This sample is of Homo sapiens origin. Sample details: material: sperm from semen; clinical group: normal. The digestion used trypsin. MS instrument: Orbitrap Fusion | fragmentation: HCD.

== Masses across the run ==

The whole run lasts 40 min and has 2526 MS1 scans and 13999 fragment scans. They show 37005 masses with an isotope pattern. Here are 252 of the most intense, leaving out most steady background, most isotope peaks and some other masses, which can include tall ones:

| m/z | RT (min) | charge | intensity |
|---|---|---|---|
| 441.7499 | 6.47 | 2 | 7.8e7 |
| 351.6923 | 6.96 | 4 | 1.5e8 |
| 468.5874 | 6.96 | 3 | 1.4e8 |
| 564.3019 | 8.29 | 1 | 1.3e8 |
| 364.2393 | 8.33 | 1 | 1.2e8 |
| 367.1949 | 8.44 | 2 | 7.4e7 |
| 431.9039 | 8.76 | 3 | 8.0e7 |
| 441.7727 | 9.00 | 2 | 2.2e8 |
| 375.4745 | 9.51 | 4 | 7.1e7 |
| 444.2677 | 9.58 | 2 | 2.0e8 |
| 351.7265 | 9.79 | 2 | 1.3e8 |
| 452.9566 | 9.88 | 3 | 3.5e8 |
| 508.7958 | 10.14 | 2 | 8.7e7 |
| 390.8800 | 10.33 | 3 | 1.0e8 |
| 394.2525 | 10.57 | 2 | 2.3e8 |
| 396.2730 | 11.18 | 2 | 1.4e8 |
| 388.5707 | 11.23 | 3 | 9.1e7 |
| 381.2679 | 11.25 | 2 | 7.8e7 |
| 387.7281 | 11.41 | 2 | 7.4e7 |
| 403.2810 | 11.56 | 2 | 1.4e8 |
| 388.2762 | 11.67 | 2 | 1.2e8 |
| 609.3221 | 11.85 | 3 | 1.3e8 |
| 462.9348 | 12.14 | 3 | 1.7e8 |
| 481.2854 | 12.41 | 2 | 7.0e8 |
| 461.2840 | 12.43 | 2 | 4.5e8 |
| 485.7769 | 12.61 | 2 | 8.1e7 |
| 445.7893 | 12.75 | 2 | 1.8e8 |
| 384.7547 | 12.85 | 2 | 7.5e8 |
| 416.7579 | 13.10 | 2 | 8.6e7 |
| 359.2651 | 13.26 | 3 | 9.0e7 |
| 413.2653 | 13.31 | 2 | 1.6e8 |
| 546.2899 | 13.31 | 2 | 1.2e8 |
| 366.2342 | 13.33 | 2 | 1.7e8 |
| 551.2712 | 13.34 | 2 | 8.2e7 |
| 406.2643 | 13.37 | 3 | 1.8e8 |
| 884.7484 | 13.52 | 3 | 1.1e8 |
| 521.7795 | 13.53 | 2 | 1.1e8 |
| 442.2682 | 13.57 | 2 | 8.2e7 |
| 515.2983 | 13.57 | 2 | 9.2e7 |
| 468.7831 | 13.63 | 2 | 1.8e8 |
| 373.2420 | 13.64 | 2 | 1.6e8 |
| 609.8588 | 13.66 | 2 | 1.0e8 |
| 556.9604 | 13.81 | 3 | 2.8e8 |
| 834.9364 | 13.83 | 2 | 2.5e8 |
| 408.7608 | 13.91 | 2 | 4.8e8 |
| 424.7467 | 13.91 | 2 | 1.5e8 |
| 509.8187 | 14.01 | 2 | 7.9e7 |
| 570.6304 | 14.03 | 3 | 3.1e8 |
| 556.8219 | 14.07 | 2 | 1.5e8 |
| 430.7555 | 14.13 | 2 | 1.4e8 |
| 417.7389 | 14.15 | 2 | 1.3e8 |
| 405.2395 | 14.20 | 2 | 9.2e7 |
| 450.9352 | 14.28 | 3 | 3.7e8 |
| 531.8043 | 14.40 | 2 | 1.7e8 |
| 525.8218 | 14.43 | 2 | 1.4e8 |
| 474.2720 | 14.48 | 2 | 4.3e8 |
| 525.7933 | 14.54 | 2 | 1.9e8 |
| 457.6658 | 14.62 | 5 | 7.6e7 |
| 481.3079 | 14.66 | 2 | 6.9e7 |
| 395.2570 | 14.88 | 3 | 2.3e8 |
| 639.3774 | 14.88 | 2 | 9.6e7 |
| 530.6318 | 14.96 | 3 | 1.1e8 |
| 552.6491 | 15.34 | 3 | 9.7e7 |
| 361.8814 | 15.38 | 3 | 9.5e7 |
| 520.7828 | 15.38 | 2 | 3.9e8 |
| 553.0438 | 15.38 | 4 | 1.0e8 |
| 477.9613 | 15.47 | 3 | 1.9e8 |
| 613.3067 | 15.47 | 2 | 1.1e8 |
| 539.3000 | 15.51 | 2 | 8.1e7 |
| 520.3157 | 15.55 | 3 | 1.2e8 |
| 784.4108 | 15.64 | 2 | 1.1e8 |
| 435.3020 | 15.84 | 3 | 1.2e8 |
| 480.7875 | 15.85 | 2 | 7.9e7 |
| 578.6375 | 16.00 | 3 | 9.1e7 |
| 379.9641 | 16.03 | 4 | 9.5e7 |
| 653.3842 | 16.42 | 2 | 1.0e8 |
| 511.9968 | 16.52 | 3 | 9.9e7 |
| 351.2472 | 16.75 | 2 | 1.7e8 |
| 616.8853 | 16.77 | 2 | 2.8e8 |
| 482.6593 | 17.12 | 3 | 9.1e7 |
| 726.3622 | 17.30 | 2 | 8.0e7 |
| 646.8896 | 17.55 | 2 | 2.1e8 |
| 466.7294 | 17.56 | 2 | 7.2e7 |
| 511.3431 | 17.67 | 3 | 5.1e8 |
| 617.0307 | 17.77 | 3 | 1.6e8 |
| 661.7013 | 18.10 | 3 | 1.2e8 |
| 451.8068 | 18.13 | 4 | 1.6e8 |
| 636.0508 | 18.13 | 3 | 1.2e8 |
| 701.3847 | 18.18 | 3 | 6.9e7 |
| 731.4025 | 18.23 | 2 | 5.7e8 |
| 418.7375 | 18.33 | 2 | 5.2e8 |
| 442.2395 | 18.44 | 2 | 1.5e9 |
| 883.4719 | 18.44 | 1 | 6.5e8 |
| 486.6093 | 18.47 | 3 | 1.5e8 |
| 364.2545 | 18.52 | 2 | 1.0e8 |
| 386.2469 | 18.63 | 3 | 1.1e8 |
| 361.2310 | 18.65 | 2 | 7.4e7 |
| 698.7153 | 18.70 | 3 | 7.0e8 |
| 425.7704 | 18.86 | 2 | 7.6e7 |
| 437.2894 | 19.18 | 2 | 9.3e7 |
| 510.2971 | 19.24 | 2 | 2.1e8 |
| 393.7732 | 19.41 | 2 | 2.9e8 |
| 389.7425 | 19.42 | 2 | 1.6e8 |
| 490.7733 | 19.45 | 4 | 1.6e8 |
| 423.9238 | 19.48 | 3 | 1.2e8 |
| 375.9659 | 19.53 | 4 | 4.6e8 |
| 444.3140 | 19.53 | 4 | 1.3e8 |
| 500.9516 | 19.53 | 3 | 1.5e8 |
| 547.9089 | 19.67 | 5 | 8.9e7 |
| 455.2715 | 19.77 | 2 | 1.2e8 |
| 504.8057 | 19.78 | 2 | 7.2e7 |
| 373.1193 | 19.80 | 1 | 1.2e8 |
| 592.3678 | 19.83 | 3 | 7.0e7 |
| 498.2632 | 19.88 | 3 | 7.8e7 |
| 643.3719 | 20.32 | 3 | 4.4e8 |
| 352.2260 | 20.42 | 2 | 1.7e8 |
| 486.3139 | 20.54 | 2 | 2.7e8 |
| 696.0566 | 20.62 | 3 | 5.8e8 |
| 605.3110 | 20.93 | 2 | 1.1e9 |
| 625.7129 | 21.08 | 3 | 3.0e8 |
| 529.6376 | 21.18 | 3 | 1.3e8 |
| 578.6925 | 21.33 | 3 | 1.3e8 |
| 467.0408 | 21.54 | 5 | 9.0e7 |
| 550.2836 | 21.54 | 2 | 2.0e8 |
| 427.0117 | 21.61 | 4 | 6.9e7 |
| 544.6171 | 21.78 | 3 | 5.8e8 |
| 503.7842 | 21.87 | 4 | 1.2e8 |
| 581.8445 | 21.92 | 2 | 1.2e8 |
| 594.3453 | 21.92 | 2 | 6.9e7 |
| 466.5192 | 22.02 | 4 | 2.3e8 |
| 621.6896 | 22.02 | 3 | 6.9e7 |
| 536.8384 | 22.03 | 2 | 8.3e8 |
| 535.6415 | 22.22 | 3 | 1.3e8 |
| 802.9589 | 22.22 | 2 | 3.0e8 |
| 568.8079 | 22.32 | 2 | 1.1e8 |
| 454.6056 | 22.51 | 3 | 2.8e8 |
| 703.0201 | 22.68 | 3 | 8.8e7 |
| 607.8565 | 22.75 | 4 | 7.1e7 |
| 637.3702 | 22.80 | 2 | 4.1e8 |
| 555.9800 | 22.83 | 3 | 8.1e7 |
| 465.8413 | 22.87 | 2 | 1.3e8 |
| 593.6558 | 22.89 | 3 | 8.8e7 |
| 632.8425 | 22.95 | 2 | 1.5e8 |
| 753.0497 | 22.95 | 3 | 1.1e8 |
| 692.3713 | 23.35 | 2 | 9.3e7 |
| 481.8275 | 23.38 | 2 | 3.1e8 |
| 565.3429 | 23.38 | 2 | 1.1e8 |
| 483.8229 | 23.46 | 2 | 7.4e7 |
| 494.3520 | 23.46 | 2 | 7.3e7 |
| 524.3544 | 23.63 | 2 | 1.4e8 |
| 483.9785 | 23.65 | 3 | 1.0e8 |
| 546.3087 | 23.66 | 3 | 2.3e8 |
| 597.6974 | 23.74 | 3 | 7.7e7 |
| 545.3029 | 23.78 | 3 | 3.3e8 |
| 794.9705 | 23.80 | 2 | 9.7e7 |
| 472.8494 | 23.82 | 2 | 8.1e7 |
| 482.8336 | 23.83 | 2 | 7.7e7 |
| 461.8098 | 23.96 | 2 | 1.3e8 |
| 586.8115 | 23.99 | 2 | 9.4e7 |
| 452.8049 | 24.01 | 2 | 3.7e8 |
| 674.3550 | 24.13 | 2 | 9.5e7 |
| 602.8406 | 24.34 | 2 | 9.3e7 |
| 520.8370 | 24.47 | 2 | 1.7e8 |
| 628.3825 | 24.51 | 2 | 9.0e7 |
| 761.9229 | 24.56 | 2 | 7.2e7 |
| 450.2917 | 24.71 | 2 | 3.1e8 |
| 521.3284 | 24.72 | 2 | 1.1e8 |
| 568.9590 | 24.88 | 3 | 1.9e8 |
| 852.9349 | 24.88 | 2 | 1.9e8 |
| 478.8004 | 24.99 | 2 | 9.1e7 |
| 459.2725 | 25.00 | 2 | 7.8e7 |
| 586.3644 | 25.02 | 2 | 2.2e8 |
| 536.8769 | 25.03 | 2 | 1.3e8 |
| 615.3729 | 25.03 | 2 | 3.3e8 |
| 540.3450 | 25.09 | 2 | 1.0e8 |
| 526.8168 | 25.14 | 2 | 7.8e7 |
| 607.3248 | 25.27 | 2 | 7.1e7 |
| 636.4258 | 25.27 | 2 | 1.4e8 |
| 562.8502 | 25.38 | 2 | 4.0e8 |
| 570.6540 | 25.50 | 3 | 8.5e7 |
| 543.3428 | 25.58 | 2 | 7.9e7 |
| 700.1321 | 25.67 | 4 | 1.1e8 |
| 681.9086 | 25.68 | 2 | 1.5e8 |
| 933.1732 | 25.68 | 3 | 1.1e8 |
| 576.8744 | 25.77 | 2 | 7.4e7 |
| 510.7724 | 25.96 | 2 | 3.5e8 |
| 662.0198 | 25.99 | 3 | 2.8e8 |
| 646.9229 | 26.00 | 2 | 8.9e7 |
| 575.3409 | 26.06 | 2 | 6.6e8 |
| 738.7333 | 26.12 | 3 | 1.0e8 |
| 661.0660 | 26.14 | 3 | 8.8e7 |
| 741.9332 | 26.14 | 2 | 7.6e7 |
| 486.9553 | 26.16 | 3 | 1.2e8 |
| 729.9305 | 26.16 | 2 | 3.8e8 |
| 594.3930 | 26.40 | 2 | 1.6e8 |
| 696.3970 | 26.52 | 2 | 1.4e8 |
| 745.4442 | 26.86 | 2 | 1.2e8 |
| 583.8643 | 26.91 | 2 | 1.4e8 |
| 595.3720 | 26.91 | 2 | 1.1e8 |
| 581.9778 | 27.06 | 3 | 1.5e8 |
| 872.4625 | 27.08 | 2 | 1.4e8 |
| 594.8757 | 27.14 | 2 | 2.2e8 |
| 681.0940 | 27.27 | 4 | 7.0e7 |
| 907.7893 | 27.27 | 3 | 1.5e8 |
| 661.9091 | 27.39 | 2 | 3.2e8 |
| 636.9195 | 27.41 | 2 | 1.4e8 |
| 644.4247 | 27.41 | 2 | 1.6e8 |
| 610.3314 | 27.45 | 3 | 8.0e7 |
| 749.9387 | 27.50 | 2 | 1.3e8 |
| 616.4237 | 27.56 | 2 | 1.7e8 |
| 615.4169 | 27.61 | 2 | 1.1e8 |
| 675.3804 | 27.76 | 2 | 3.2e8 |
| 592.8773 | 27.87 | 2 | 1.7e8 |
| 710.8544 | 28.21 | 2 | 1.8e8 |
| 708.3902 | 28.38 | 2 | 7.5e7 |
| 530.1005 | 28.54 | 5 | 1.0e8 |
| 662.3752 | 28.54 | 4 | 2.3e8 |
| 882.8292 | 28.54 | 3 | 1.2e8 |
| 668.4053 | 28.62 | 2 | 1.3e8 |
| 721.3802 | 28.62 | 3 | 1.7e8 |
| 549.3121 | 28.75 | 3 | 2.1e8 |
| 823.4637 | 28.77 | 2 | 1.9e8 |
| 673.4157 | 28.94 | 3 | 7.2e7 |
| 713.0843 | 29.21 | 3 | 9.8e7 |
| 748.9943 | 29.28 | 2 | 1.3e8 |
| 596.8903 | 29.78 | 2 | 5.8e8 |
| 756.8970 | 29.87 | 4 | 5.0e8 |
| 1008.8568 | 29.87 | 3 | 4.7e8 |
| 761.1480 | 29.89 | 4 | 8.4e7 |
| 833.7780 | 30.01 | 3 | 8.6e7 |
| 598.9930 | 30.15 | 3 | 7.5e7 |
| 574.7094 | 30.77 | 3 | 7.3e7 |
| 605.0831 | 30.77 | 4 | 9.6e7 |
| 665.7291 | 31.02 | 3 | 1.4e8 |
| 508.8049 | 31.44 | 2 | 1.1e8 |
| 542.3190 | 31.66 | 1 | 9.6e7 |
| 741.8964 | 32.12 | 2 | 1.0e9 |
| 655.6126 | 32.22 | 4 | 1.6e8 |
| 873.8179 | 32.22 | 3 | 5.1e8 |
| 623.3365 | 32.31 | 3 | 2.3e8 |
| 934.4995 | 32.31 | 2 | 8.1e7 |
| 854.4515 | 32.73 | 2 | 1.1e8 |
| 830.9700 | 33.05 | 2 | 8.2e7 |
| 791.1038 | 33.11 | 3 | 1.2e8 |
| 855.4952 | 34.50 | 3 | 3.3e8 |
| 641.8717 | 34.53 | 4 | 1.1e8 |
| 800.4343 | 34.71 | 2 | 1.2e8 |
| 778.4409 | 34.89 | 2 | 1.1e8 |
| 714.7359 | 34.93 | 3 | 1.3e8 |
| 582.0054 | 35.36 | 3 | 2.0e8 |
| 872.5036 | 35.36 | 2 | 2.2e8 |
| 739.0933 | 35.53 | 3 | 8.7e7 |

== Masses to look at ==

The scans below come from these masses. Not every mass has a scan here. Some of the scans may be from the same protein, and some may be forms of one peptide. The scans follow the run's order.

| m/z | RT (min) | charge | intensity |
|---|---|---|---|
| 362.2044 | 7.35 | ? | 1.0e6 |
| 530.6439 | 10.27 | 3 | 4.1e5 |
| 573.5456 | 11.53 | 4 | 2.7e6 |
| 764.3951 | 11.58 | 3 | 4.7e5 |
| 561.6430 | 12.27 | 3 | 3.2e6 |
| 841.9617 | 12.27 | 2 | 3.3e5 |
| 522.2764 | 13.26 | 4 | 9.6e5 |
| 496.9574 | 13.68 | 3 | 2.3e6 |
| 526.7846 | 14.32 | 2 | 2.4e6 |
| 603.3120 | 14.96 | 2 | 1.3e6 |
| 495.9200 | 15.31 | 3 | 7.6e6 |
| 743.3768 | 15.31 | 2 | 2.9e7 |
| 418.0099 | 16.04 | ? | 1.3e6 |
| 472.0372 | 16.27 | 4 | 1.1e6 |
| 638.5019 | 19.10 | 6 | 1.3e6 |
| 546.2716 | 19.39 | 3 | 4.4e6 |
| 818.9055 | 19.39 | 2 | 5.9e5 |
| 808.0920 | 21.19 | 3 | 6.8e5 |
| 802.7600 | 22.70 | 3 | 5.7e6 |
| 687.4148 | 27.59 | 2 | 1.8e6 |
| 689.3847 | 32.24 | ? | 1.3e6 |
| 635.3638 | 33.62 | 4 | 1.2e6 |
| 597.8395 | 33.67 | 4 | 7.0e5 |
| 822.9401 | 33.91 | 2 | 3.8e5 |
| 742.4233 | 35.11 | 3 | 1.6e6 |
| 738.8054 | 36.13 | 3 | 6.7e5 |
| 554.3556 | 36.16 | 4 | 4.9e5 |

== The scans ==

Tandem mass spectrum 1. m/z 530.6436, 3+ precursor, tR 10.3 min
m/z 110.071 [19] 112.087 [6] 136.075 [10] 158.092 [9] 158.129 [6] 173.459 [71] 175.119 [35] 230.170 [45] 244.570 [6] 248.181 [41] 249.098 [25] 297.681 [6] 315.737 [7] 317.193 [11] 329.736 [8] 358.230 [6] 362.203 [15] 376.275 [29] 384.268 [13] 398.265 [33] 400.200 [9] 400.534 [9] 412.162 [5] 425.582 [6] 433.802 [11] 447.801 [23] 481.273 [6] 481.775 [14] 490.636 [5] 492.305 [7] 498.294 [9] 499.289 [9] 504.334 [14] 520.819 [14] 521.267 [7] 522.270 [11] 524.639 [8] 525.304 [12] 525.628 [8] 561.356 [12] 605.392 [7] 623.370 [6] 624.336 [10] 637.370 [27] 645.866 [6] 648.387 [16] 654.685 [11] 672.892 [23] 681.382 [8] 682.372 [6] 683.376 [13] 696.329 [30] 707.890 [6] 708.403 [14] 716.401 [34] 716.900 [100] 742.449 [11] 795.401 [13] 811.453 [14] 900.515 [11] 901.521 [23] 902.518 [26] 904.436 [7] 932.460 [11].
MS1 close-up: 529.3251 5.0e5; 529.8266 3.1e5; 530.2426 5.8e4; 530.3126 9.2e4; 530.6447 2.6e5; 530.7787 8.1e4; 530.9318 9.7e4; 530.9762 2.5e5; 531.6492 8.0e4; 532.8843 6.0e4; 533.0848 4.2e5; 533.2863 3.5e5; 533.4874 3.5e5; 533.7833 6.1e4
First choice: (tmt)-AK(tmt)HVYSEAAR
Confidence: 0.99
Interpreted peaks: 175.119 y1, 317.193 y3, 696.329 y6, 795.401 y7, 932.460 y8, 329.736 b2++, 398.265 b3++, 447.801 b4++, 637.370 b7++, 672.892 b8++, 708.403 b9++, 158.092 y1-NH3, 520.819 b5-NH3++, 524.639 parent-H2O+++, 400.200 internal HVY, 110.071 immonium H, 112.087 immonium R-NH3, 136.075 immonium Y, 230.170 intact tag

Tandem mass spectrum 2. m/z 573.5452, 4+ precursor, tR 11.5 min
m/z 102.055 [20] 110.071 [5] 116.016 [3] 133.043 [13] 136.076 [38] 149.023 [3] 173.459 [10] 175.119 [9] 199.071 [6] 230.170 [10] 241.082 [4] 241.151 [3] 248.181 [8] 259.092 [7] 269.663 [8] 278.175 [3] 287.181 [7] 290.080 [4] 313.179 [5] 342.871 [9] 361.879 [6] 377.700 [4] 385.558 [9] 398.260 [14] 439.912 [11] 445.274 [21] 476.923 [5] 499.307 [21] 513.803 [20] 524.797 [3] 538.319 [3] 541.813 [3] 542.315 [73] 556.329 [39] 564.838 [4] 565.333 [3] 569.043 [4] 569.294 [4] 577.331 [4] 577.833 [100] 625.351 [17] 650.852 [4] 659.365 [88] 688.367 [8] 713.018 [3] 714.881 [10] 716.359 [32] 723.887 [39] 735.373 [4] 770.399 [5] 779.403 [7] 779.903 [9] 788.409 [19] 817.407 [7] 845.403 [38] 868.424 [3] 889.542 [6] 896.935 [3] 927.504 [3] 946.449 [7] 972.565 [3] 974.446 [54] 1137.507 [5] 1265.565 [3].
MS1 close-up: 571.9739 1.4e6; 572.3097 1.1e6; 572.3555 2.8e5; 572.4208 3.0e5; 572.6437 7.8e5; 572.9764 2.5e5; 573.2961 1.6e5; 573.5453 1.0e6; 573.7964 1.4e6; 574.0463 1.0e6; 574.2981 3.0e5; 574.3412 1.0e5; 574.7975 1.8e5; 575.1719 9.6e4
First choice: (tmt)-PATGC(cam)EEYAGHGQATK(tmt)R
Confidence: 0.99
Interpreted peaks: 175.119 y1, 278.175 y5+++, 889.542 y6, 445.274 y6++, 513.803 y7++, 342.871 y7+++, 542.315 y8++, 361.879 y8+++, 577.833 y9++, 385.558 y9+++, 659.365 y10++, 439.912 y10+++, 723.887 y11++, 788.409 y12++, 868.424 y13++, 896.935 y14++, 398.260 b2, 499.307 b3, 556.329 b4, 716.359 b5, 845.403 b6, 974.446 b7, 1137.507 b8, 1265.565 b10, 650.852 y10-NH3++, 714.881 y11-H2O++, 779.403 y12-H2O++, 538.319 b4-H2O, 688.367 a5, 817.407 a6, 946.449 a7, 569.043 parent-H2O++++, 569.294 parent-NH3++++, 241.082 internal EE-H2O, 259.092 internal EE, 290.080 internal C(cam)E, 102.055 immonium E, 110.071 immonium H, 133.043 immonium C(cam), 136.076 immonium Y, 230.170 intact tag, 779.903 y12-H2O++ M+1

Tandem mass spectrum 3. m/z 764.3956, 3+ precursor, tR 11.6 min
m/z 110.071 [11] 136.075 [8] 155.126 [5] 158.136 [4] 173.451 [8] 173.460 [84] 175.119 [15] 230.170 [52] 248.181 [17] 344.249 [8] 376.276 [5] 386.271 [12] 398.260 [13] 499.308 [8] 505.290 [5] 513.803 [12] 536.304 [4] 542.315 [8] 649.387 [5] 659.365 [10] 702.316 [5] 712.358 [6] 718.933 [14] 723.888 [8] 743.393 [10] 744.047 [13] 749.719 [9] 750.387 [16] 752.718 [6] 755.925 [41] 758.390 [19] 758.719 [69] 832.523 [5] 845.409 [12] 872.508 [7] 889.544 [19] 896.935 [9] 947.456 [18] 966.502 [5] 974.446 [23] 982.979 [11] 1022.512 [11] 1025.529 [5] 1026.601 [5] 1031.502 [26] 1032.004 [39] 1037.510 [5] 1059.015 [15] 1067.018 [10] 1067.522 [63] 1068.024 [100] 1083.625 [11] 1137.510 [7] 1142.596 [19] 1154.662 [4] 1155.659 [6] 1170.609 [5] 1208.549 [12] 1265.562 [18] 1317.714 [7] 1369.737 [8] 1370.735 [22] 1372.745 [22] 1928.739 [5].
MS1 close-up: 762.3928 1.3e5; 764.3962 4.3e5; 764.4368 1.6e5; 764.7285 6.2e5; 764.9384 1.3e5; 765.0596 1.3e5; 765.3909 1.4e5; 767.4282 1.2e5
Same neutral mass as scan 2, in a different charge state and at about the same time. Recurring here: that scan's b10, y1, y6, y7++, y8++, y10++, y11++ and y14++.
First choice: (tmt)-PATGC(cam)EEYAGHGQATK(tmt)R
Confidence: 0.99
Interpreted peaks: 175.119 y1, 832.523 y5, 889.544 y6, 1026.601 y7, 513.803 y7++, 1083.625 y8, 542.315 y8++, 1154.662 y9, 1317.714 y10, 659.365 y10++, 723.888 y11++, 896.935 y14++, 947.456 y15++, 982.979 y16++, 398.260 b2, 499.308 b3, 845.409 b6, 974.446 b7, 1137.510 b8, 1208.549 b9, 1265.562 b10, 872.508 y6-NH3, 505.290 y7-NH3++, 758.390 parent-H2O+++, 758.719 parent-NH3+++, 110.071 immonium H, 136.075 immonium Y, 230.170 intact tag, 1155.659 y9 M+1

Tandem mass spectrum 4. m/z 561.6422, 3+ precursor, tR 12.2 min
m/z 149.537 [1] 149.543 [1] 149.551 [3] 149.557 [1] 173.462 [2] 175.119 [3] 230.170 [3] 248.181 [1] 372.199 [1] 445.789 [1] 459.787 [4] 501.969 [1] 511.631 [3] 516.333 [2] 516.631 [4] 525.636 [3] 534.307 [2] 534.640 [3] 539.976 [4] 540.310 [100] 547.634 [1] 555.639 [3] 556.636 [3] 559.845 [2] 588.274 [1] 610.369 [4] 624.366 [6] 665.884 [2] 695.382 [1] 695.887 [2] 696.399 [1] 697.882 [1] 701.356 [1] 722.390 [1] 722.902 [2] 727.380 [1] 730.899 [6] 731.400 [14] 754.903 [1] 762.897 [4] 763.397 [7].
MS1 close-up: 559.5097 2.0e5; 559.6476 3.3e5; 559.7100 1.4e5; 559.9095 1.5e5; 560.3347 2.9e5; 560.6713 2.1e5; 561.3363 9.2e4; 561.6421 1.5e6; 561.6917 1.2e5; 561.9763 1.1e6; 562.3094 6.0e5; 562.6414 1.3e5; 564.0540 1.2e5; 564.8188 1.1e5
First choice: (tmt)-TK(tmt)TEISEM(ox)NR
Confidence: 0.90
Interpreted peaks: 175.119 y1, 459.787 b4++, 516.333 b5++, 559.845 b6++, 624.366 b7++, 697.882 b8++, 754.903 b9++, 372.199 y3-CH4SO, 588.274 y5-CH4SO, 701.356 y6-CH4SO, 540.310 parent-CH4SO+++, 555.639 parent-H2O+++, 230.170 intact tag

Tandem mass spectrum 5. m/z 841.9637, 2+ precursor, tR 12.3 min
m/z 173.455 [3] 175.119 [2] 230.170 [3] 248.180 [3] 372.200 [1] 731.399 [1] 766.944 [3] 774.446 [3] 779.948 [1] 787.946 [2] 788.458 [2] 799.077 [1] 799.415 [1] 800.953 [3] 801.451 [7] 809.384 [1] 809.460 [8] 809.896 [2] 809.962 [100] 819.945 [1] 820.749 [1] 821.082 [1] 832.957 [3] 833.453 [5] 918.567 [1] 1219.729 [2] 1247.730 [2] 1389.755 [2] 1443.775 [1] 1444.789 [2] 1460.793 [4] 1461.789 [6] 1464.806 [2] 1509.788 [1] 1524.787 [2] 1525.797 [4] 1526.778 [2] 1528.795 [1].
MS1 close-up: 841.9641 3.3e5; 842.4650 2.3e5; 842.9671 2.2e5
First choice: (tmt)-TK(tmt)TEISEM(ox)NR
Confidence: 0.90
Interpreted peaks: 175.119 y1, 918.567 b4, 1247.730 b7, 372.200 y3-CH4SO, 1219.729 a7, 809.962 parent-CH4SO++, 832.957 parent-H2O++, 833.453 parent-NH3++, 230.170 intact tag

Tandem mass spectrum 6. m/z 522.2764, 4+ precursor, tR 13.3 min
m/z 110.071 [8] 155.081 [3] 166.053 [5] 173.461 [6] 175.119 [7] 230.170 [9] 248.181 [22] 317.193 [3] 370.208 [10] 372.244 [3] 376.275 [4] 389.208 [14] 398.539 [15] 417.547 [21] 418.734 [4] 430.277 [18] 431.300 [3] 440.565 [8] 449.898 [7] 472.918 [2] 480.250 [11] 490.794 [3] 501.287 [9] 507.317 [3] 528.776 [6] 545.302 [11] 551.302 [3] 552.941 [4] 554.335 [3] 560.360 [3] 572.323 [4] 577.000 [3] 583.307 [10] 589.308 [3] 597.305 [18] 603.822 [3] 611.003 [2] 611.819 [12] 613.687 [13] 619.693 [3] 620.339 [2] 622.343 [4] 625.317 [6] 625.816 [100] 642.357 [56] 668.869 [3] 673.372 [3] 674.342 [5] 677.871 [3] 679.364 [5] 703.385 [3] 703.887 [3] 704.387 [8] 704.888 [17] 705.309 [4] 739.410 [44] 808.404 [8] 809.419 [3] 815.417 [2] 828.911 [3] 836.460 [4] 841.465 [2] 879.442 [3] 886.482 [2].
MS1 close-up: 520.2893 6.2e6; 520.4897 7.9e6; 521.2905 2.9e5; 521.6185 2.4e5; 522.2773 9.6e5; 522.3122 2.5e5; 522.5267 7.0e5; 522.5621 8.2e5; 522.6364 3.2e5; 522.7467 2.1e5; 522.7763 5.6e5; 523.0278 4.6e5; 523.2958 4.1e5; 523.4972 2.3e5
First choice: (tmt)-AAEAC(cam)ARPHGPPPDLAAR
Confidence: 0.99
Interpreted peaks: 175.119 y1, 317.193 y3, 430.277 y4, 545.302 y5, 642.357 y6, 739.410 y7, 370.208 y7++, 836.460 y8, 418.734 y8++, 677.871 y13++, 372.244 b2, 501.287 b3, 572.323 b4, 480.250 b7++, 528.776 b8++, 597.305 b9++, 398.539 b9+++, 625.816 b10++, 417.547 b10+++, 674.342 b11++, 449.898 b11+++, 828.911 b14++, 552.941 b14+++, 668.869 y13-H2O++, 155.081 internal GP, 110.071 immonium H, 230.170 intact tag

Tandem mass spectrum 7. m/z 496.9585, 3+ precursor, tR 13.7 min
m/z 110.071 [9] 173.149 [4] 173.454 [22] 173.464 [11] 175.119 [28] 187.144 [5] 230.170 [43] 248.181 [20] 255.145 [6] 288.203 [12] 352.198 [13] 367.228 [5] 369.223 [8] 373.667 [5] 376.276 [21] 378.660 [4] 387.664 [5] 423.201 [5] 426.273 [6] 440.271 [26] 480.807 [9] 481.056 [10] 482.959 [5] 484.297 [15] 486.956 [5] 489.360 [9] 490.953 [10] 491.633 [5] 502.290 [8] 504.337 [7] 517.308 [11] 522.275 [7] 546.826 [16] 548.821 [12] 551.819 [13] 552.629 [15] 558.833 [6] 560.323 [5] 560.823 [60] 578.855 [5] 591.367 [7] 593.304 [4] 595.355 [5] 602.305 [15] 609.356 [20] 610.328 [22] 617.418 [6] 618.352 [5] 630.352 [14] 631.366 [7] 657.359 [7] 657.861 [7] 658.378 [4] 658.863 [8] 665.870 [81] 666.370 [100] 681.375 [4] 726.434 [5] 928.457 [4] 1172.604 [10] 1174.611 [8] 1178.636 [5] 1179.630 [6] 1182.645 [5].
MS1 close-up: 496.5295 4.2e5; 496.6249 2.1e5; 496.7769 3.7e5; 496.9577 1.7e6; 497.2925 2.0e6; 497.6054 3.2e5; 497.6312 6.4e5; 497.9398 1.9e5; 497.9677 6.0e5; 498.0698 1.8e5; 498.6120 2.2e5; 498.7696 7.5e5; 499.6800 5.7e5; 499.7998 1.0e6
First choice: (tmt)-YEK(tmt)PGSPPR
Confidence: 0.99
Interpreted peaks: 175.119 y1, 369.223 y3, 610.328 y6, 484.297 y7++, 548.821 y8++, 522.275 b2, 440.271 b3++, 517.308 b5++, 560.823 b6++, 609.356 b7++, 255.145 y2-NH3, 352.198 y3-NH3, 593.304 y6-NH3, 551.819 b6-H2O++, 490.953 parent-H2O+++, 230.170 intact tag

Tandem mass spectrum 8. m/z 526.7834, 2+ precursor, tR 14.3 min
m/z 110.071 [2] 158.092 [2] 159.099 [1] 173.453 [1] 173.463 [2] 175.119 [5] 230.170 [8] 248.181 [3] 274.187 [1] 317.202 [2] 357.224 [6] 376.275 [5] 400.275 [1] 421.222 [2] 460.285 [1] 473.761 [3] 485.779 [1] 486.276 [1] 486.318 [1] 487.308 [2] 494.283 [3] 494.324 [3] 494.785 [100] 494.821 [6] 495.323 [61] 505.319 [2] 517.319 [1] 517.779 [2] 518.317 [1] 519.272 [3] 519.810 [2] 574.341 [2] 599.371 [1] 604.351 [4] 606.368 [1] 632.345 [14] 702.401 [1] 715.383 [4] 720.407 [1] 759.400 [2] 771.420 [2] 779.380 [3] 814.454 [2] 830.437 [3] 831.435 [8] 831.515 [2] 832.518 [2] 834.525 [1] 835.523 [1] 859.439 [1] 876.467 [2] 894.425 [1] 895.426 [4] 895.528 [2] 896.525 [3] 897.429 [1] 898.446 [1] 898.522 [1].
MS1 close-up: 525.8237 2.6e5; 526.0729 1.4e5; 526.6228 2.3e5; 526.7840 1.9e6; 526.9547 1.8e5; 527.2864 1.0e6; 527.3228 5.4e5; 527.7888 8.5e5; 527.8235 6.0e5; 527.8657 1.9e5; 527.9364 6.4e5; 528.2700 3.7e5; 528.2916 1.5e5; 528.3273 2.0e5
First choice: (tmt)-SLSDM(ox)VR
Confidence: 0.90
Interpreted peaks: 175.119 y1, 274.187 y2, 421.222 y3, 317.202 b1, 517.319 b3, 632.345 b4, 779.380 b5, 158.092 y1-NH3, 357.224 y3-CH4SO, 715.383 b5-CH4SO, 814.454 b6-CH4SO, 604.351 a4, 494.785 parent-CH4SO++, 517.779 parent-H2O++, 230.170 intact tag

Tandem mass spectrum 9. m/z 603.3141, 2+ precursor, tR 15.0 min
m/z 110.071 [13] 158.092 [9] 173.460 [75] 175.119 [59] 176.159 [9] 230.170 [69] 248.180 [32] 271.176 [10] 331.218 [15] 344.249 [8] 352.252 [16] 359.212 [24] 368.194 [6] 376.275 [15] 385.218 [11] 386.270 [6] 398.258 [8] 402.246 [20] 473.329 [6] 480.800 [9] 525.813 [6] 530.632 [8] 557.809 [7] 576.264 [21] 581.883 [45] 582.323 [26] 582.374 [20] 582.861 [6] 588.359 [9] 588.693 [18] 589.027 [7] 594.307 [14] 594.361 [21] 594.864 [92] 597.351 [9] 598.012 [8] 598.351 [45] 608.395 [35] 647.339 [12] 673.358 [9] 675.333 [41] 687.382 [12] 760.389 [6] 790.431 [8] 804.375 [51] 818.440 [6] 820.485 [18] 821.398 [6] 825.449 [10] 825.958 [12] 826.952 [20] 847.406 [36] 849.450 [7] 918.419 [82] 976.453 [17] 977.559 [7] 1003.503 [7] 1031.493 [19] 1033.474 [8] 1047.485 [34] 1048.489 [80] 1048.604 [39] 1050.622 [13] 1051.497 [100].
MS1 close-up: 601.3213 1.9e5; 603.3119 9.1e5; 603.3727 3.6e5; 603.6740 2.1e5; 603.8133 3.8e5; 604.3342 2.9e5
First choice: (tmt)-EC(cam)GVENIR
Confidence: 0.99
Interpreted peaks: 175.119 y1, 402.246 y3, 687.382 y6, 847.406 y7, 359.212 b1, 576.264 b3, 675.333 b4, 804.375 b5, 918.419 b6, 1031.493 b7, 158.092 y1-NH3, 271.176 y2-NH3, 385.218 y3-NH3, 331.218 a1, 647.339 a4, 1003.503 a7, 594.307 parent-H2O++, 230.170 intact tag

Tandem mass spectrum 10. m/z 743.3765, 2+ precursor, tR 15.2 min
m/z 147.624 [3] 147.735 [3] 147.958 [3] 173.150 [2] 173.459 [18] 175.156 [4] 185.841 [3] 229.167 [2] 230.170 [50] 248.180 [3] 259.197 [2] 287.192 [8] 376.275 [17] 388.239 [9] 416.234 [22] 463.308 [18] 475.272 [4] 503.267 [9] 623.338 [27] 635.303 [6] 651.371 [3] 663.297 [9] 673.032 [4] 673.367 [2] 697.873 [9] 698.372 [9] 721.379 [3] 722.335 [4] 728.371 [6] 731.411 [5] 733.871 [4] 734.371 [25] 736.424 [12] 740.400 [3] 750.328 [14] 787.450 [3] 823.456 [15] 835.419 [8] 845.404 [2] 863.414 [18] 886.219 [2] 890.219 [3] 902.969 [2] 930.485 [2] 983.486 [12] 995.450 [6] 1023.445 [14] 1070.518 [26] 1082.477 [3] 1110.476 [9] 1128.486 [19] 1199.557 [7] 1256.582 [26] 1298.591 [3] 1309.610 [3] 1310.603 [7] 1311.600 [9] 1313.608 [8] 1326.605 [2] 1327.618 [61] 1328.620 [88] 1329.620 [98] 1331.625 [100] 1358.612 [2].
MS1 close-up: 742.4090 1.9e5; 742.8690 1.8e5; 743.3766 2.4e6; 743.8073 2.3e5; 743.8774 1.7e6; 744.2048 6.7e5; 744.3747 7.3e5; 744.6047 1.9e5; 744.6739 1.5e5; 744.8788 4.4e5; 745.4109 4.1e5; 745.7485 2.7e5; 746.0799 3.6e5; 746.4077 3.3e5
First choice: (tmt)-GESC(cam)SLC(cam)SK(tmt)
Confidence: 0.99
Interpreted peaks: 376.275 y1, 463.308 y2, 623.338 y3, 736.424 y4, 823.456 y5, 983.486 y6, 1070.518 y7, 1199.557 y8, 287.192 b1, 416.234 b2, 503.267 b3, 663.297 b4, 750.328 b5, 863.414 b6, 1023.445 b7, 1110.476 b8, 845.404 b6-H2O, 259.197 a1, 388.239 a2, 475.272 a3, 635.303 a4, 722.335 a5, 835.419 a6, 995.450 a7, 1082.477 a8, 734.371 parent-H2O++, 230.170 intact tag

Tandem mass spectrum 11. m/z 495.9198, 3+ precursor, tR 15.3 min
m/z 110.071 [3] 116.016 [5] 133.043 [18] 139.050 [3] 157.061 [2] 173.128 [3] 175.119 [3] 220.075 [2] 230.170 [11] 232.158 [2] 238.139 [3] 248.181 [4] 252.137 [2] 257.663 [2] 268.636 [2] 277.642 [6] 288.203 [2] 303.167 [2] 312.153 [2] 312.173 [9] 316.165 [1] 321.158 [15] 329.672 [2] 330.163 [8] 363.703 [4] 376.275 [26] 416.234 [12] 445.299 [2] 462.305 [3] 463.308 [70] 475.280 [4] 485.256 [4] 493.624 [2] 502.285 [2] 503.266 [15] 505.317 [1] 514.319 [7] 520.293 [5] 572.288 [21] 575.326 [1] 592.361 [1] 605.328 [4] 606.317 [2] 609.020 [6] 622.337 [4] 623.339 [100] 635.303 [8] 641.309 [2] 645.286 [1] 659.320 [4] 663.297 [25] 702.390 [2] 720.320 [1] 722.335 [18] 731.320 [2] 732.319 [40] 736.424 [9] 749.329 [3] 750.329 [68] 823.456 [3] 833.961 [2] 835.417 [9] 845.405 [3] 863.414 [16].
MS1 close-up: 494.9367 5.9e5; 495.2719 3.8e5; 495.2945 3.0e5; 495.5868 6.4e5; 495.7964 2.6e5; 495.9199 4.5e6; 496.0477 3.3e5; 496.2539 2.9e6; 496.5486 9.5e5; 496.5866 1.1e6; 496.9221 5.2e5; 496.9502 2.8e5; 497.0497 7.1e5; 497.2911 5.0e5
The same neutral mass as scan 10, in a different charge state and at about the same time. Shared peaks include scan 10's b4, b5, b6, y1, y2, y3, y4 and y5.
First choice: (tmt)-GESC(cam)SLC(cam)SK(tmt)
Confidence: 0.99
Interpreted peaks: 376.275 y1, 463.308 y2, 232.158 y2++, 623.339 y3, 312.173 y3++, 736.424 y4, 823.456 y5, 416.234 b2, 503.266 b3, 663.297 b4, 750.329 b5, 863.414 b6, 445.299 y2-H2O, 605.328 y3-H2O, 606.317 y3-NH3, 303.167 y3-H2O++, 485.256 b3-H2O, 645.286 b4-H2O, 732.319 b5-H2O, 845.405 b6-H2O, 635.303 a4, 722.335 a5, 835.417 a6, 133.043 immonium C(cam), 230.170 intact tag

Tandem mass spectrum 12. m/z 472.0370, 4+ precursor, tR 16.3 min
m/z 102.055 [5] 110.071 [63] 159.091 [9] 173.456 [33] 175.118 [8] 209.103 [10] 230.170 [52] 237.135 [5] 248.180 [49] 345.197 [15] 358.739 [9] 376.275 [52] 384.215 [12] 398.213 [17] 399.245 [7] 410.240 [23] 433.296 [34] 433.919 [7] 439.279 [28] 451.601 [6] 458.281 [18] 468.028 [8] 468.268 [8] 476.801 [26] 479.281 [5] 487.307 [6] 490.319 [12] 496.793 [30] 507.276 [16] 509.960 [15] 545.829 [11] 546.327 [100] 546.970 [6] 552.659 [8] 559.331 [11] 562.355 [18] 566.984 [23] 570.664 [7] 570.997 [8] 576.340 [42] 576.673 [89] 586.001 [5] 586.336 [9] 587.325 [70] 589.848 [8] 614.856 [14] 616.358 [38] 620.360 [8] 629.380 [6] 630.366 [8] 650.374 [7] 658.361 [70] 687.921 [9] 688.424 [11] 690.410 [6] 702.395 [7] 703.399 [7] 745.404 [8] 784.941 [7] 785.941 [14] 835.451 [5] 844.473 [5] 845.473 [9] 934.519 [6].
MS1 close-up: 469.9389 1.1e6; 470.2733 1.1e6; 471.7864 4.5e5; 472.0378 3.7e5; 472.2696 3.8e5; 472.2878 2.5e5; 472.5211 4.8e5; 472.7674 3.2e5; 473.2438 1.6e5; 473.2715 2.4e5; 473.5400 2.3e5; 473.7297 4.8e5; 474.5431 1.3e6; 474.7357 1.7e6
First choice: (tmt)-EK(tmt)PRPEQWK(tmt)
Confidence: 0.99
Interpreted peaks: 376.275 y1, 562.355 y2, 690.410 y3, 358.739 b2++, 399.245 b6+++, 476.801 b4-NH3++, 589.848 b6-NH3++, 102.055 immonium E, 159.091 immonium W, 230.170 intact tag

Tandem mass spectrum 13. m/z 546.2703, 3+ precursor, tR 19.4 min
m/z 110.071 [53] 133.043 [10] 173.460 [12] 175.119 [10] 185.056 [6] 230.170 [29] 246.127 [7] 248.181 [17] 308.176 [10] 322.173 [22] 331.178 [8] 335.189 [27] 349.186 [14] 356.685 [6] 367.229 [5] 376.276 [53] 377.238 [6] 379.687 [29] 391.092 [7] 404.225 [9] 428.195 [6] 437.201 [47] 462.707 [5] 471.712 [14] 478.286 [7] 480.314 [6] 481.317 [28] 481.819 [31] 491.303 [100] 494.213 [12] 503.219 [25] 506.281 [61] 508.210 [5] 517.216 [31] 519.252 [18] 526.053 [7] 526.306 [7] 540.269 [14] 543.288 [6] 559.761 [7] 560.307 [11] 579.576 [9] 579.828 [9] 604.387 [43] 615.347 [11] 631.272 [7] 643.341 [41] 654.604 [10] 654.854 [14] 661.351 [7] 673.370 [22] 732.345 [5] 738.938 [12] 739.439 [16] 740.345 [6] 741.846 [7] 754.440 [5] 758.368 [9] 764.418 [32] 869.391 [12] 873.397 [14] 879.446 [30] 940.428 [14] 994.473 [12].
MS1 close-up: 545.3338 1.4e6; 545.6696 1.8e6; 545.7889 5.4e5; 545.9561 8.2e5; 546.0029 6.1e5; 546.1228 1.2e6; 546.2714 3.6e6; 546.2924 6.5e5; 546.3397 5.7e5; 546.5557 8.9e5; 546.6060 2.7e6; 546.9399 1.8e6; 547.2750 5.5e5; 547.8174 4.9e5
First choice: (tmt)-FEHN(deam)DC(cam)LDK(tmt)
Confidence: 0.90
Interpreted peaks: 376.276 y1, 491.303 y2, 604.387 y3, 764.418 y4, 879.446 y5, 994.473 y6, 377.238 b1, 506.281 b2, 643.341 b3, 322.173 b3++, 758.368 b4, 379.687 b4++, 873.397 b5, 437.201 b5++, 517.216 b6++, 631.272 b8++, 428.195 b5-H2O++, 508.210 b6-H2O++, 478.286 a2, 615.347 a3, 540.269 parent-H2O+++, 391.092 internal N(deam)DC(cam), 110.071 immonium H, 133.043 immonium C(cam), 230.170 intact tag

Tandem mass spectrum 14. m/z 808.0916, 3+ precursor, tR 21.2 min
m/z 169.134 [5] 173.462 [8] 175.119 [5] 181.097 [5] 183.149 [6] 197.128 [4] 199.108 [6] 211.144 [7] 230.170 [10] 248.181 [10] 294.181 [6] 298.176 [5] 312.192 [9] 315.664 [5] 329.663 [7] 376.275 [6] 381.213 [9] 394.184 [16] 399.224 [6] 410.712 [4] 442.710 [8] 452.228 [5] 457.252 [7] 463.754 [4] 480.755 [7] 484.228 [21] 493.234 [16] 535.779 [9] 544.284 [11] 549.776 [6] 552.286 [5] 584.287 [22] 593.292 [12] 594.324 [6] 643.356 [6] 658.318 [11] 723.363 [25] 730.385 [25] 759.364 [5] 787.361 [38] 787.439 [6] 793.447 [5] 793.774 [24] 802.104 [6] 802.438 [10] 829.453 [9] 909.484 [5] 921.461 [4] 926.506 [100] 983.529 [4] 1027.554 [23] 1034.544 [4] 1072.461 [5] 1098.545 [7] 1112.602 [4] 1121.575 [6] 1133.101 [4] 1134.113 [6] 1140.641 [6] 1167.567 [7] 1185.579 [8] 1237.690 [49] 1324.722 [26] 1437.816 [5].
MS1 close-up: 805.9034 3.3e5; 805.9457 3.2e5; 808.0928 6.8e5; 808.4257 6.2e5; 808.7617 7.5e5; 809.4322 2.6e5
First choice: (tmt)-M(ox)GSHEPTISPLTPVSVSPANR
Confidence: 0.99
Interpreted peaks: 175.119 y1, 457.252 y4, 544.284 y5, 643.356 y6, 730.385 y7, 829.453 y8, 926.506 y9, 463.754 y9++, 1027.554 y10, 1140.641 y11, 1237.690 y12, 1324.722 y13, 1437.816 y14, 658.318 b4, 329.663 b4++, 787.361 b5, 394.184 b5++, 442.710 b6++, 493.234 b7++, 1098.545 b8, 549.776 b8++, 1185.579 b9, 593.292 b9++, 909.484 y9-NH3, 723.363 b5-CH4SO, 921.461 b7-CH4SO, 484.228 b7-H2O++, 1034.544 b8-CH4SO, 1121.575 b9-CH4SO, 1167.567 b9-H2O, 584.287 b9-H2O++, 759.364 a5, 169.134 internal PV-CO, 181.097 internal PT-H2O, 183.149 internal PL-CO, 197.128 internal PV, 199.108 internal PT, 211.144 internal PL, 294.181 internal PTI-H2O, 298.176 internal ISP, 312.192 internal PTI, 399.224 internal PTIS, 230.170 intact tag

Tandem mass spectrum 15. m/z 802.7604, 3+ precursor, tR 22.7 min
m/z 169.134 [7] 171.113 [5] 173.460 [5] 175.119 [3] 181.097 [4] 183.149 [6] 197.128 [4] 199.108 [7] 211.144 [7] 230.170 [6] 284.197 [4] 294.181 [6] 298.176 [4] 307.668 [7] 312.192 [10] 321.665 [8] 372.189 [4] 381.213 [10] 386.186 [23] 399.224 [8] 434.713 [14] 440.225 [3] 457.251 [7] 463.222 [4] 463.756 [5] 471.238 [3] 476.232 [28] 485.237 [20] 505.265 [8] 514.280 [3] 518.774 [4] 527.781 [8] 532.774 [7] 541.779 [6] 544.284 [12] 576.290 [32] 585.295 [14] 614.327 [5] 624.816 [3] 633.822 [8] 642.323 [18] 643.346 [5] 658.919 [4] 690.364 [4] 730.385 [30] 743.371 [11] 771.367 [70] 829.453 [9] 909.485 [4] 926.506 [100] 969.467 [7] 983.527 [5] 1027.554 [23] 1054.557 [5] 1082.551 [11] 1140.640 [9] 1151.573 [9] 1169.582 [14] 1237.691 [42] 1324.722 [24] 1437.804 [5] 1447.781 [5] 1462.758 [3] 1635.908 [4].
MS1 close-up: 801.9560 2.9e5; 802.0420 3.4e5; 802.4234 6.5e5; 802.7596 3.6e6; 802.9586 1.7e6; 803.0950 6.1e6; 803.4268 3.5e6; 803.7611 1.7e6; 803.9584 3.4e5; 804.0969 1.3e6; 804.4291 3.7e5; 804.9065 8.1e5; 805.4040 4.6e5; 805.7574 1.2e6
Against scan 14, this peptide measures about 15.99 Da lighter. The peaks in common include that scan's y8, y9, y9++, y10, y11, y12, y13 and y14. Shifted by that mass, divided by the ion's charge: scan 14's b4 to 642.323, b4++ to 321.665, b5 to 771.367, b5++ to 386.186, b6++ to 434.713.
First choice: (tmt)-MGSHEPTISPLTPVSVSPANR
Confidence: 0.99
Interpreted peaks: 175.119 y1, 457.251 y4, 544.284 y5, 643.346 y6, 730.385 y7, 829.453 y8, 926.506 y9, 463.756 y9++, 1027.554 y10, 514.280 y10++, 1140.640 y11, 1237.691 y12, 1324.722 y13, 1437.804 y14, 1635.908 y16, 505.265 b3, 642.323 b4, 321.665 b4++, 771.367 b5, 386.186 b5++, 434.713 b6++, 969.467 b7, 485.237 b7++, 1082.551 b8, 541.779 b8++, 1169.582 b9, 585.295 b9++, 633.822 b10++, 690.364 b11++, 440.225 y4-NH3, 909.485 y9-NH3, 476.232 b7-H2O++, 532.774 b8-H2O++, 1151.573 b9-H2O, 576.290 b9-H2O++, 624.816 b10-H2O++, 1462.758 b12-H2O, 614.327 a4, 743.371 a5, 1054.557 a8, 169.134 internal PV-CO, 171.113 internal PT-CO, 181.097 internal PT-H2O, 183.149 internal PL-CO, 197.128 internal PV, 199.108 internal PT, 211.144 internal PL, 294.181 internal PTI-H2O, 298.176 internal ISP, 312.192 internal PTI, 399.224 internal PTIS, 230.170 intact tag

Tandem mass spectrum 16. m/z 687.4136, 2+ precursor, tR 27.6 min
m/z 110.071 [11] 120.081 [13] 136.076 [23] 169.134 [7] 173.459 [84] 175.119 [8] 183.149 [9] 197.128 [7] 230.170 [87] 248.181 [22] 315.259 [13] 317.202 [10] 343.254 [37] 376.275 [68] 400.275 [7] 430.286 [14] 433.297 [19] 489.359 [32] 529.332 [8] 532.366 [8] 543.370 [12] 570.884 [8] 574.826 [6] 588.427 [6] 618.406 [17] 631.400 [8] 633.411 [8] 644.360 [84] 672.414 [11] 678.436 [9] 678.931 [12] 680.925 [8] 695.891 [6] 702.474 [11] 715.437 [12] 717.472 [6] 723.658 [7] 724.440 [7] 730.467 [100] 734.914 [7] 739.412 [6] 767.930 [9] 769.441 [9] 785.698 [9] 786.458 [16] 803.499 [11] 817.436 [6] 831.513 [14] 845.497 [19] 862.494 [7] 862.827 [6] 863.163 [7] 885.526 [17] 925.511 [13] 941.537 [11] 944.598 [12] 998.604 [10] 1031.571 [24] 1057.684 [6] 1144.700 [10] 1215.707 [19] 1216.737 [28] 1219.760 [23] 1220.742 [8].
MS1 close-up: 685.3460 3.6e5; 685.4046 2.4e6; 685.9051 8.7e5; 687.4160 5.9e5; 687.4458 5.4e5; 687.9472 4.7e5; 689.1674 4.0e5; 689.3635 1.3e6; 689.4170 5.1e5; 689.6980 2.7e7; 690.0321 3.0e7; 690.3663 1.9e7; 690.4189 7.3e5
First choice: (tmt)-LWDPTVGK(tmt)
Confidence: 0.99
Interpreted peaks: 376.275 y1, 433.297 y2, 532.366 y3, 633.411 y4, 730.467 y5, 845.497 y6, 1031.571 y7, 343.254 b1, 529.332 b2, 644.360 b3, 941.537 b6, 315.259 a1, 230.170 intact tag

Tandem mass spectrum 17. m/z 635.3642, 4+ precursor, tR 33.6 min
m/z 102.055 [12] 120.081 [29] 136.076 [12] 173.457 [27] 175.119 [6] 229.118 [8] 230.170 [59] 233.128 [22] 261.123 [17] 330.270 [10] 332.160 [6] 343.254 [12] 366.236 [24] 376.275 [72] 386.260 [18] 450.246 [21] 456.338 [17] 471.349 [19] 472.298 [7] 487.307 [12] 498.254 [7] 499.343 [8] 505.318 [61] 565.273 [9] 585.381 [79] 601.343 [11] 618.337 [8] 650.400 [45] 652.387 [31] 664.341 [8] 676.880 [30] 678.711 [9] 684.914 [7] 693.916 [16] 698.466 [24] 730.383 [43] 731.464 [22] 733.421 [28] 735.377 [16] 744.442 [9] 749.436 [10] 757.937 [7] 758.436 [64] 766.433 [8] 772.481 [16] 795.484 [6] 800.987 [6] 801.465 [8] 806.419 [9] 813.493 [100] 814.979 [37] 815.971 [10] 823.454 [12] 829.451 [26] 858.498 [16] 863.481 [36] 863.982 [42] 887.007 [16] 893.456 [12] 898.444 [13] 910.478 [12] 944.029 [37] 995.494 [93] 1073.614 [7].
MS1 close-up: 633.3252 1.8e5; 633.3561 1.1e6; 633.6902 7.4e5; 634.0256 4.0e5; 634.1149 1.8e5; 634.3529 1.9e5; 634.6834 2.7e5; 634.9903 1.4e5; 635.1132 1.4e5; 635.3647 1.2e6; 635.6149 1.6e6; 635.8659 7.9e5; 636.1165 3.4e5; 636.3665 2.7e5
First choice: (tmt)-ELEEVLK(tmt)SELSGNFEK(tmt)
Confidence: 0.95
Interpreted peaks: 376.275 y1, 505.318 y2, 652.387 y3, 766.433 y4, 823.454 y5, 910.478 y6, 472.298 b2, 601.343 b3, 730.383 b4, 829.451 b5, 650.400 b7++, 693.916 b8++, 758.436 b9++, 814.979 b10++, 858.498 b11++, 887.007 b12++, 944.029 b13++, 487.307 y2-H2O, 806.419 y5-NH3, 893.456 y6-NH3, 684.914 b8-H2O++, 749.436 b9-H2O++, 229.118 internal EV, 471.349 internal LK(tmt), 102.055 immonium E, 120.081 immonium F, 230.170 intact tag
Likely co-fragmented peptide: (tmt)-LLEIDPYLK(tmt)PYAVDFQR (4+), giving 175.119 y1, 450.246 y3, 456.338 b2, 565.273 y4, 585.381 b3, 664.341 y5, 698.466 b4, 735.377 y6, 813.493 b5, 898.444 y7, 995.494 y8, 1073.614 b7

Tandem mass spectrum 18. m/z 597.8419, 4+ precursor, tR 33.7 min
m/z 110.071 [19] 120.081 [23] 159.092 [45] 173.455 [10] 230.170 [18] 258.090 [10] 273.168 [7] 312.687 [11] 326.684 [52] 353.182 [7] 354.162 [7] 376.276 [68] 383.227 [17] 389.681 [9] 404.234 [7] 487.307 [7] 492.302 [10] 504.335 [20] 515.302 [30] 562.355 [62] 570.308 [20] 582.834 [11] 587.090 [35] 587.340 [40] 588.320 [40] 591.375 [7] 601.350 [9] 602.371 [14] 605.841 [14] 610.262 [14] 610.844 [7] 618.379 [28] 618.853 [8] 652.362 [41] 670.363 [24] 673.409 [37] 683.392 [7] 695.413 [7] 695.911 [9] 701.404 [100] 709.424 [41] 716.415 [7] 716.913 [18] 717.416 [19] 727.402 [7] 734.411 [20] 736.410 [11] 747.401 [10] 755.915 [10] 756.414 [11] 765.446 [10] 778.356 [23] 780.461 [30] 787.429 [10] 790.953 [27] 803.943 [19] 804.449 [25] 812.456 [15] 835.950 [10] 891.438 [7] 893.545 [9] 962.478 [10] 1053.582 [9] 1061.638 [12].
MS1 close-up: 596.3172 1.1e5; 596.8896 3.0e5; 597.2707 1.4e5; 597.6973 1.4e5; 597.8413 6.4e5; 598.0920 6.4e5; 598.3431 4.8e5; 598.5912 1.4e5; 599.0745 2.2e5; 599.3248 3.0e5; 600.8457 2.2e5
First choice: no peptide assigned

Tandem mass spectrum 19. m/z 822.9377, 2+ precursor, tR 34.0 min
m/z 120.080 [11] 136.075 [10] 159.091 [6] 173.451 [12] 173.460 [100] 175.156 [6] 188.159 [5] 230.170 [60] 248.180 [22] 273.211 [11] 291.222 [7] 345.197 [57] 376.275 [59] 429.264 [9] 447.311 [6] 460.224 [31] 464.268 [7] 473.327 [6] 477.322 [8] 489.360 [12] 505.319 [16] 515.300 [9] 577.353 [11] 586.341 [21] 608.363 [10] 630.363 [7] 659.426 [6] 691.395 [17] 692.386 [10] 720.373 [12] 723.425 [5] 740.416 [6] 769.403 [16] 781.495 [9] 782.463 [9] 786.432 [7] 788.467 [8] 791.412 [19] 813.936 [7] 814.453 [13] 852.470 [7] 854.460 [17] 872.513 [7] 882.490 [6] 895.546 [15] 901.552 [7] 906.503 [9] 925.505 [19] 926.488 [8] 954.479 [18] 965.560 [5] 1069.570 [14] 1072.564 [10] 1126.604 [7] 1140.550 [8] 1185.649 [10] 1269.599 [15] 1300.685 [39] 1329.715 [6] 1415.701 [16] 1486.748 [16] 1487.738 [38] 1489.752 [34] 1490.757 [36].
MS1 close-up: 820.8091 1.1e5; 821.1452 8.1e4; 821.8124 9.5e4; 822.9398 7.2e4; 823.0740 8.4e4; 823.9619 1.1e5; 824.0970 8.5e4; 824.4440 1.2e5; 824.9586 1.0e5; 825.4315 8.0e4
First choice: (tmt)-DDLFAYWEK(tmt)
Confidence: 0.99
Interpreted peaks: 376.275 y1, 505.319 y2, 691.395 y3, 854.460 y4, 925.505 y5, 1072.564 y6, 1185.649 y7, 1300.685 y8, 345.197 b1, 460.224 b2, 720.373 b4, 791.412 b5, 954.479 b6, 1140.550 b7, 1269.599 b8, 692.386 a4, 813.936 parent-H2O++, 120.080 immonium F, 136.075 immonium Y, 159.091 immonium W, 230.170 intact tag

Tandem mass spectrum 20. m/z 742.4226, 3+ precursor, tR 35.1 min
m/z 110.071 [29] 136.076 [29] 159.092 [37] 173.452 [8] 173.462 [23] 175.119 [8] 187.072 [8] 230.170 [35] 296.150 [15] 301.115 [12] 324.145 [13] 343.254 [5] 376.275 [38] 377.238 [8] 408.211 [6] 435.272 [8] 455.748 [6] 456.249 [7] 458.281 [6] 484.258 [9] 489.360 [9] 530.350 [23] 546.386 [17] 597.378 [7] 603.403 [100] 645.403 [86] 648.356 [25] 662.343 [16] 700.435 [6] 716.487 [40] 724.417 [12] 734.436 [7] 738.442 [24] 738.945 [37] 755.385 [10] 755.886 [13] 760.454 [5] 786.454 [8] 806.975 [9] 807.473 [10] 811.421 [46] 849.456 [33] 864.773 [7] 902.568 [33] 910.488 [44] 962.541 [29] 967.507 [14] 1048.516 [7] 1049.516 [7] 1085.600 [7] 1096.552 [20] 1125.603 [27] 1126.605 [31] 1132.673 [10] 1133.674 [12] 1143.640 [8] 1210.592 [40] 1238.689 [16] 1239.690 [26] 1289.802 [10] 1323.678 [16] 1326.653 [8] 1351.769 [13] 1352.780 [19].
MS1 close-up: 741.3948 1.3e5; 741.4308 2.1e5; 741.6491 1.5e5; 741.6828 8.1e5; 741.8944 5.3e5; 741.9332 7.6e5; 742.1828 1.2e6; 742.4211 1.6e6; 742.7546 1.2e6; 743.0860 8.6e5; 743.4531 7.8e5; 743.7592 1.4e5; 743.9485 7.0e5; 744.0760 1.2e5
First choice: (tmt)-AAFEYVGENIWLGGIK(tmt)
Confidence: 0.90
Interpreted peaks: 376.275 y1, 489.360 y2, 546.386 y3, 603.403 y4, 716.487 y5, 902.568 y6, 648.356 b4, 811.421 b5, 910.488 b6, 967.507 b7, 1096.552 b8, 1210.592 b9, 1323.678 b10, 187.072 internal GE, 301.115 internal GEN, 136.076 immonium Y, 159.092 immonium W, 230.170 intact tag

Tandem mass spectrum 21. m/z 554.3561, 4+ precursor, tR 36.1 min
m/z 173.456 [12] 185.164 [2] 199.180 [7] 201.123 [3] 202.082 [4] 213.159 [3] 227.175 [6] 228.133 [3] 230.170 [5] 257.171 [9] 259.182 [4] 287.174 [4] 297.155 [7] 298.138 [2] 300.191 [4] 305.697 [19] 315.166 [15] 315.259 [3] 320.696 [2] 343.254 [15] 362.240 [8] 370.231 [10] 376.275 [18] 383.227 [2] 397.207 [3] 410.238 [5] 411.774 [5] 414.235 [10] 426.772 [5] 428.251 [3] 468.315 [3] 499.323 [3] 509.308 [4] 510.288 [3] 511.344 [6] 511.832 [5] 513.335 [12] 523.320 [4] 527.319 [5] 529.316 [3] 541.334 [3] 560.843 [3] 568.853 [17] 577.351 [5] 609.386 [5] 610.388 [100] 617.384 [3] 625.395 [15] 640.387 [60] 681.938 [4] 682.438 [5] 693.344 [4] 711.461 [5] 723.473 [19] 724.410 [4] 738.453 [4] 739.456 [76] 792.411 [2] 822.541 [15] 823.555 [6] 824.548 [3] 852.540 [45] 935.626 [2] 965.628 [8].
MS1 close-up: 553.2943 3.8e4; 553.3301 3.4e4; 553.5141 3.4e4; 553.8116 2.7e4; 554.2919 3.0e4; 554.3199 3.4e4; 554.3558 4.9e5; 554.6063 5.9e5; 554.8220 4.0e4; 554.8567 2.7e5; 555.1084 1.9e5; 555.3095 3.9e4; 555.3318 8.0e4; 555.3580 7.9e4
First choice: (tmt)-IPAEVLILNSIVLPHK(tmt)
Confidence: 0.99
Interpreted peaks: 376.275 y1, 513.335 y2, 257.171 y2++, 610.388 y3, 305.697 y3++, 723.473 y4, 362.240 y4++, 822.541 y5, 411.774 y5++, 935.626 y6, 468.315 y6++, 511.832 y7++, 568.853 y8++, 625.395 y9++, 681.938 y10++, 426.772 y13++++, 343.254 b1, 511.344 b3, 640.387 b4, 739.456 b5, 852.540 b6, 965.628 b7, 315.259 a1, 711.461 a5, 824.548 a6, 185.164 internal VL-CO, 199.180 internal LI-CO, 201.123 internal SI, 202.082 internal NS, 213.159 internal VL, 227.175 internal LI, 228.133 internal LN, 297.155 internal LNS-H2O, 298.138 internal PAE, 300.191 internal SIV, 315.166 internal LNS, 397.207 internal PAEV, 414.235 internal NSIV, 428.251 internal ILNS, 230.170 intact tag, 682.438 y10++ M+1

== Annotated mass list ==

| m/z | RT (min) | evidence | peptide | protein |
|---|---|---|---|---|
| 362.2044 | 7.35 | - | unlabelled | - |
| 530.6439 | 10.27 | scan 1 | (tmt)-AK(tmt)HVYSEAAR | GALK2 |
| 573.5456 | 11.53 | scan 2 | (tmt)-PATGC(cam)EEYAGHGQATK(tmt)R | GARIN4 |
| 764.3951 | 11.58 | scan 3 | (tmt)-PATGC(cam)EEYAGHGQATK(tmt)R | GARIN4 |
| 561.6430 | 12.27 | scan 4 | (tmt)-TK(tmt)TEISEM(ox)NR | KRT8 (or a close relative) |
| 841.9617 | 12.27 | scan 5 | (tmt)-TK(tmt)TEISEM(ox)NR | KRT8 (or a close relative) |
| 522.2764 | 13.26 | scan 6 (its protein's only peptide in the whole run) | (tmt)-AAEAC(cam)ARPHGPPPDLAAR | UAP1L1 (rests on one peptide) |
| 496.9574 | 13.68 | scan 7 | (tmt)-YEK(tmt)PGSPPR | FN1 |
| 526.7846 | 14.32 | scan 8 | (tmt)-SLSDM(ox)VR | ANXA13 |
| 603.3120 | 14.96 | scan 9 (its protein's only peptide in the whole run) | (tmt)-EC(cam)GVENIR | FECH (rests on one peptide) |
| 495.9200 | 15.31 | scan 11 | (tmt)-GESC(cam)SLC(cam)SK(tmt) | GLIPR1L1 |
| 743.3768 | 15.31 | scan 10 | (tmt)-GESC(cam)SLC(cam)SK(tmt) | GLIPR1L1 |
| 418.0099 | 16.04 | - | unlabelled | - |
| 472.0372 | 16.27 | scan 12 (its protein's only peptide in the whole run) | (tmt)-EK(tmt)PRPEQWK(tmt) | DENND3 (rests on one peptide) |
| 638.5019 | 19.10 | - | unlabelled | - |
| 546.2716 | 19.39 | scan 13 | (tmt)-FEHN(deam)DC(cam)LDK(tmt) | GLIPR1L1 |
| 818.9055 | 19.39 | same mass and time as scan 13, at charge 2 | (tmt)-FEHN(deam)DC(cam)LDK(tmt) | GLIPR1L1 |
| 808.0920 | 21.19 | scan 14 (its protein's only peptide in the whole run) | (tmt)-M(ox)GSHEPTISPLTPVSVSPANR | AQP7 (rests on one peptide) |
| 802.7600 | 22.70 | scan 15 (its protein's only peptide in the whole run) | (tmt)-MGSHEPTISPLTPVSVSPANR | AQP7 (rests on one peptide) |
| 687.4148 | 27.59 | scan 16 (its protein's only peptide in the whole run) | (tmt)-LWDPTVGK(tmt) | PEX7 (rests on one peptide) |
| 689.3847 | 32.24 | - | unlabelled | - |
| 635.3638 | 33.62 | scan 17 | (tmt)-ELEEVLK(tmt)SELSGNFEK(tmt) | ANXA13 |
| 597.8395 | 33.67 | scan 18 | unlabelled | - |
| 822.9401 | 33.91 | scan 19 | (tmt)-DDLFAYWEK(tmt) | GARIN4 |
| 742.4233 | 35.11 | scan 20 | (tmt)-AAFEYVGENIWLGGIK(tmt) | GLIPR1L1 |
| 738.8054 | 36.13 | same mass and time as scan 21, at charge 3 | (tmt)-IPAEVLILNSIVLPHK(tmt) | GMPPA |
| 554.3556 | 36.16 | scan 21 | (tmt)-IPAEVLILNSIVLPHK(tmt) | GMPPA |

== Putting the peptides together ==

- Scans 2, 3 and 19: 2 peptides of Golgi-associated RAB2 interactor protein 4 (GARIN4, Q8IYT1). These scans cover residues 91-107 and 161-169 of its 594 residues.
- Scans 8 and 17: 2 peptides of Annexin A13 (ANXA13, P27216). These scans cover residues 63-78 and 294-300 of its 316 residues.
- Scans 10, 11, 13 and 20: 3 peptides of GLIPR1-like protein 1 (GLIPR1L1, Q6UWM5). These scans cover residues 77-85, 91-106 and 186-194 of its 242 residues.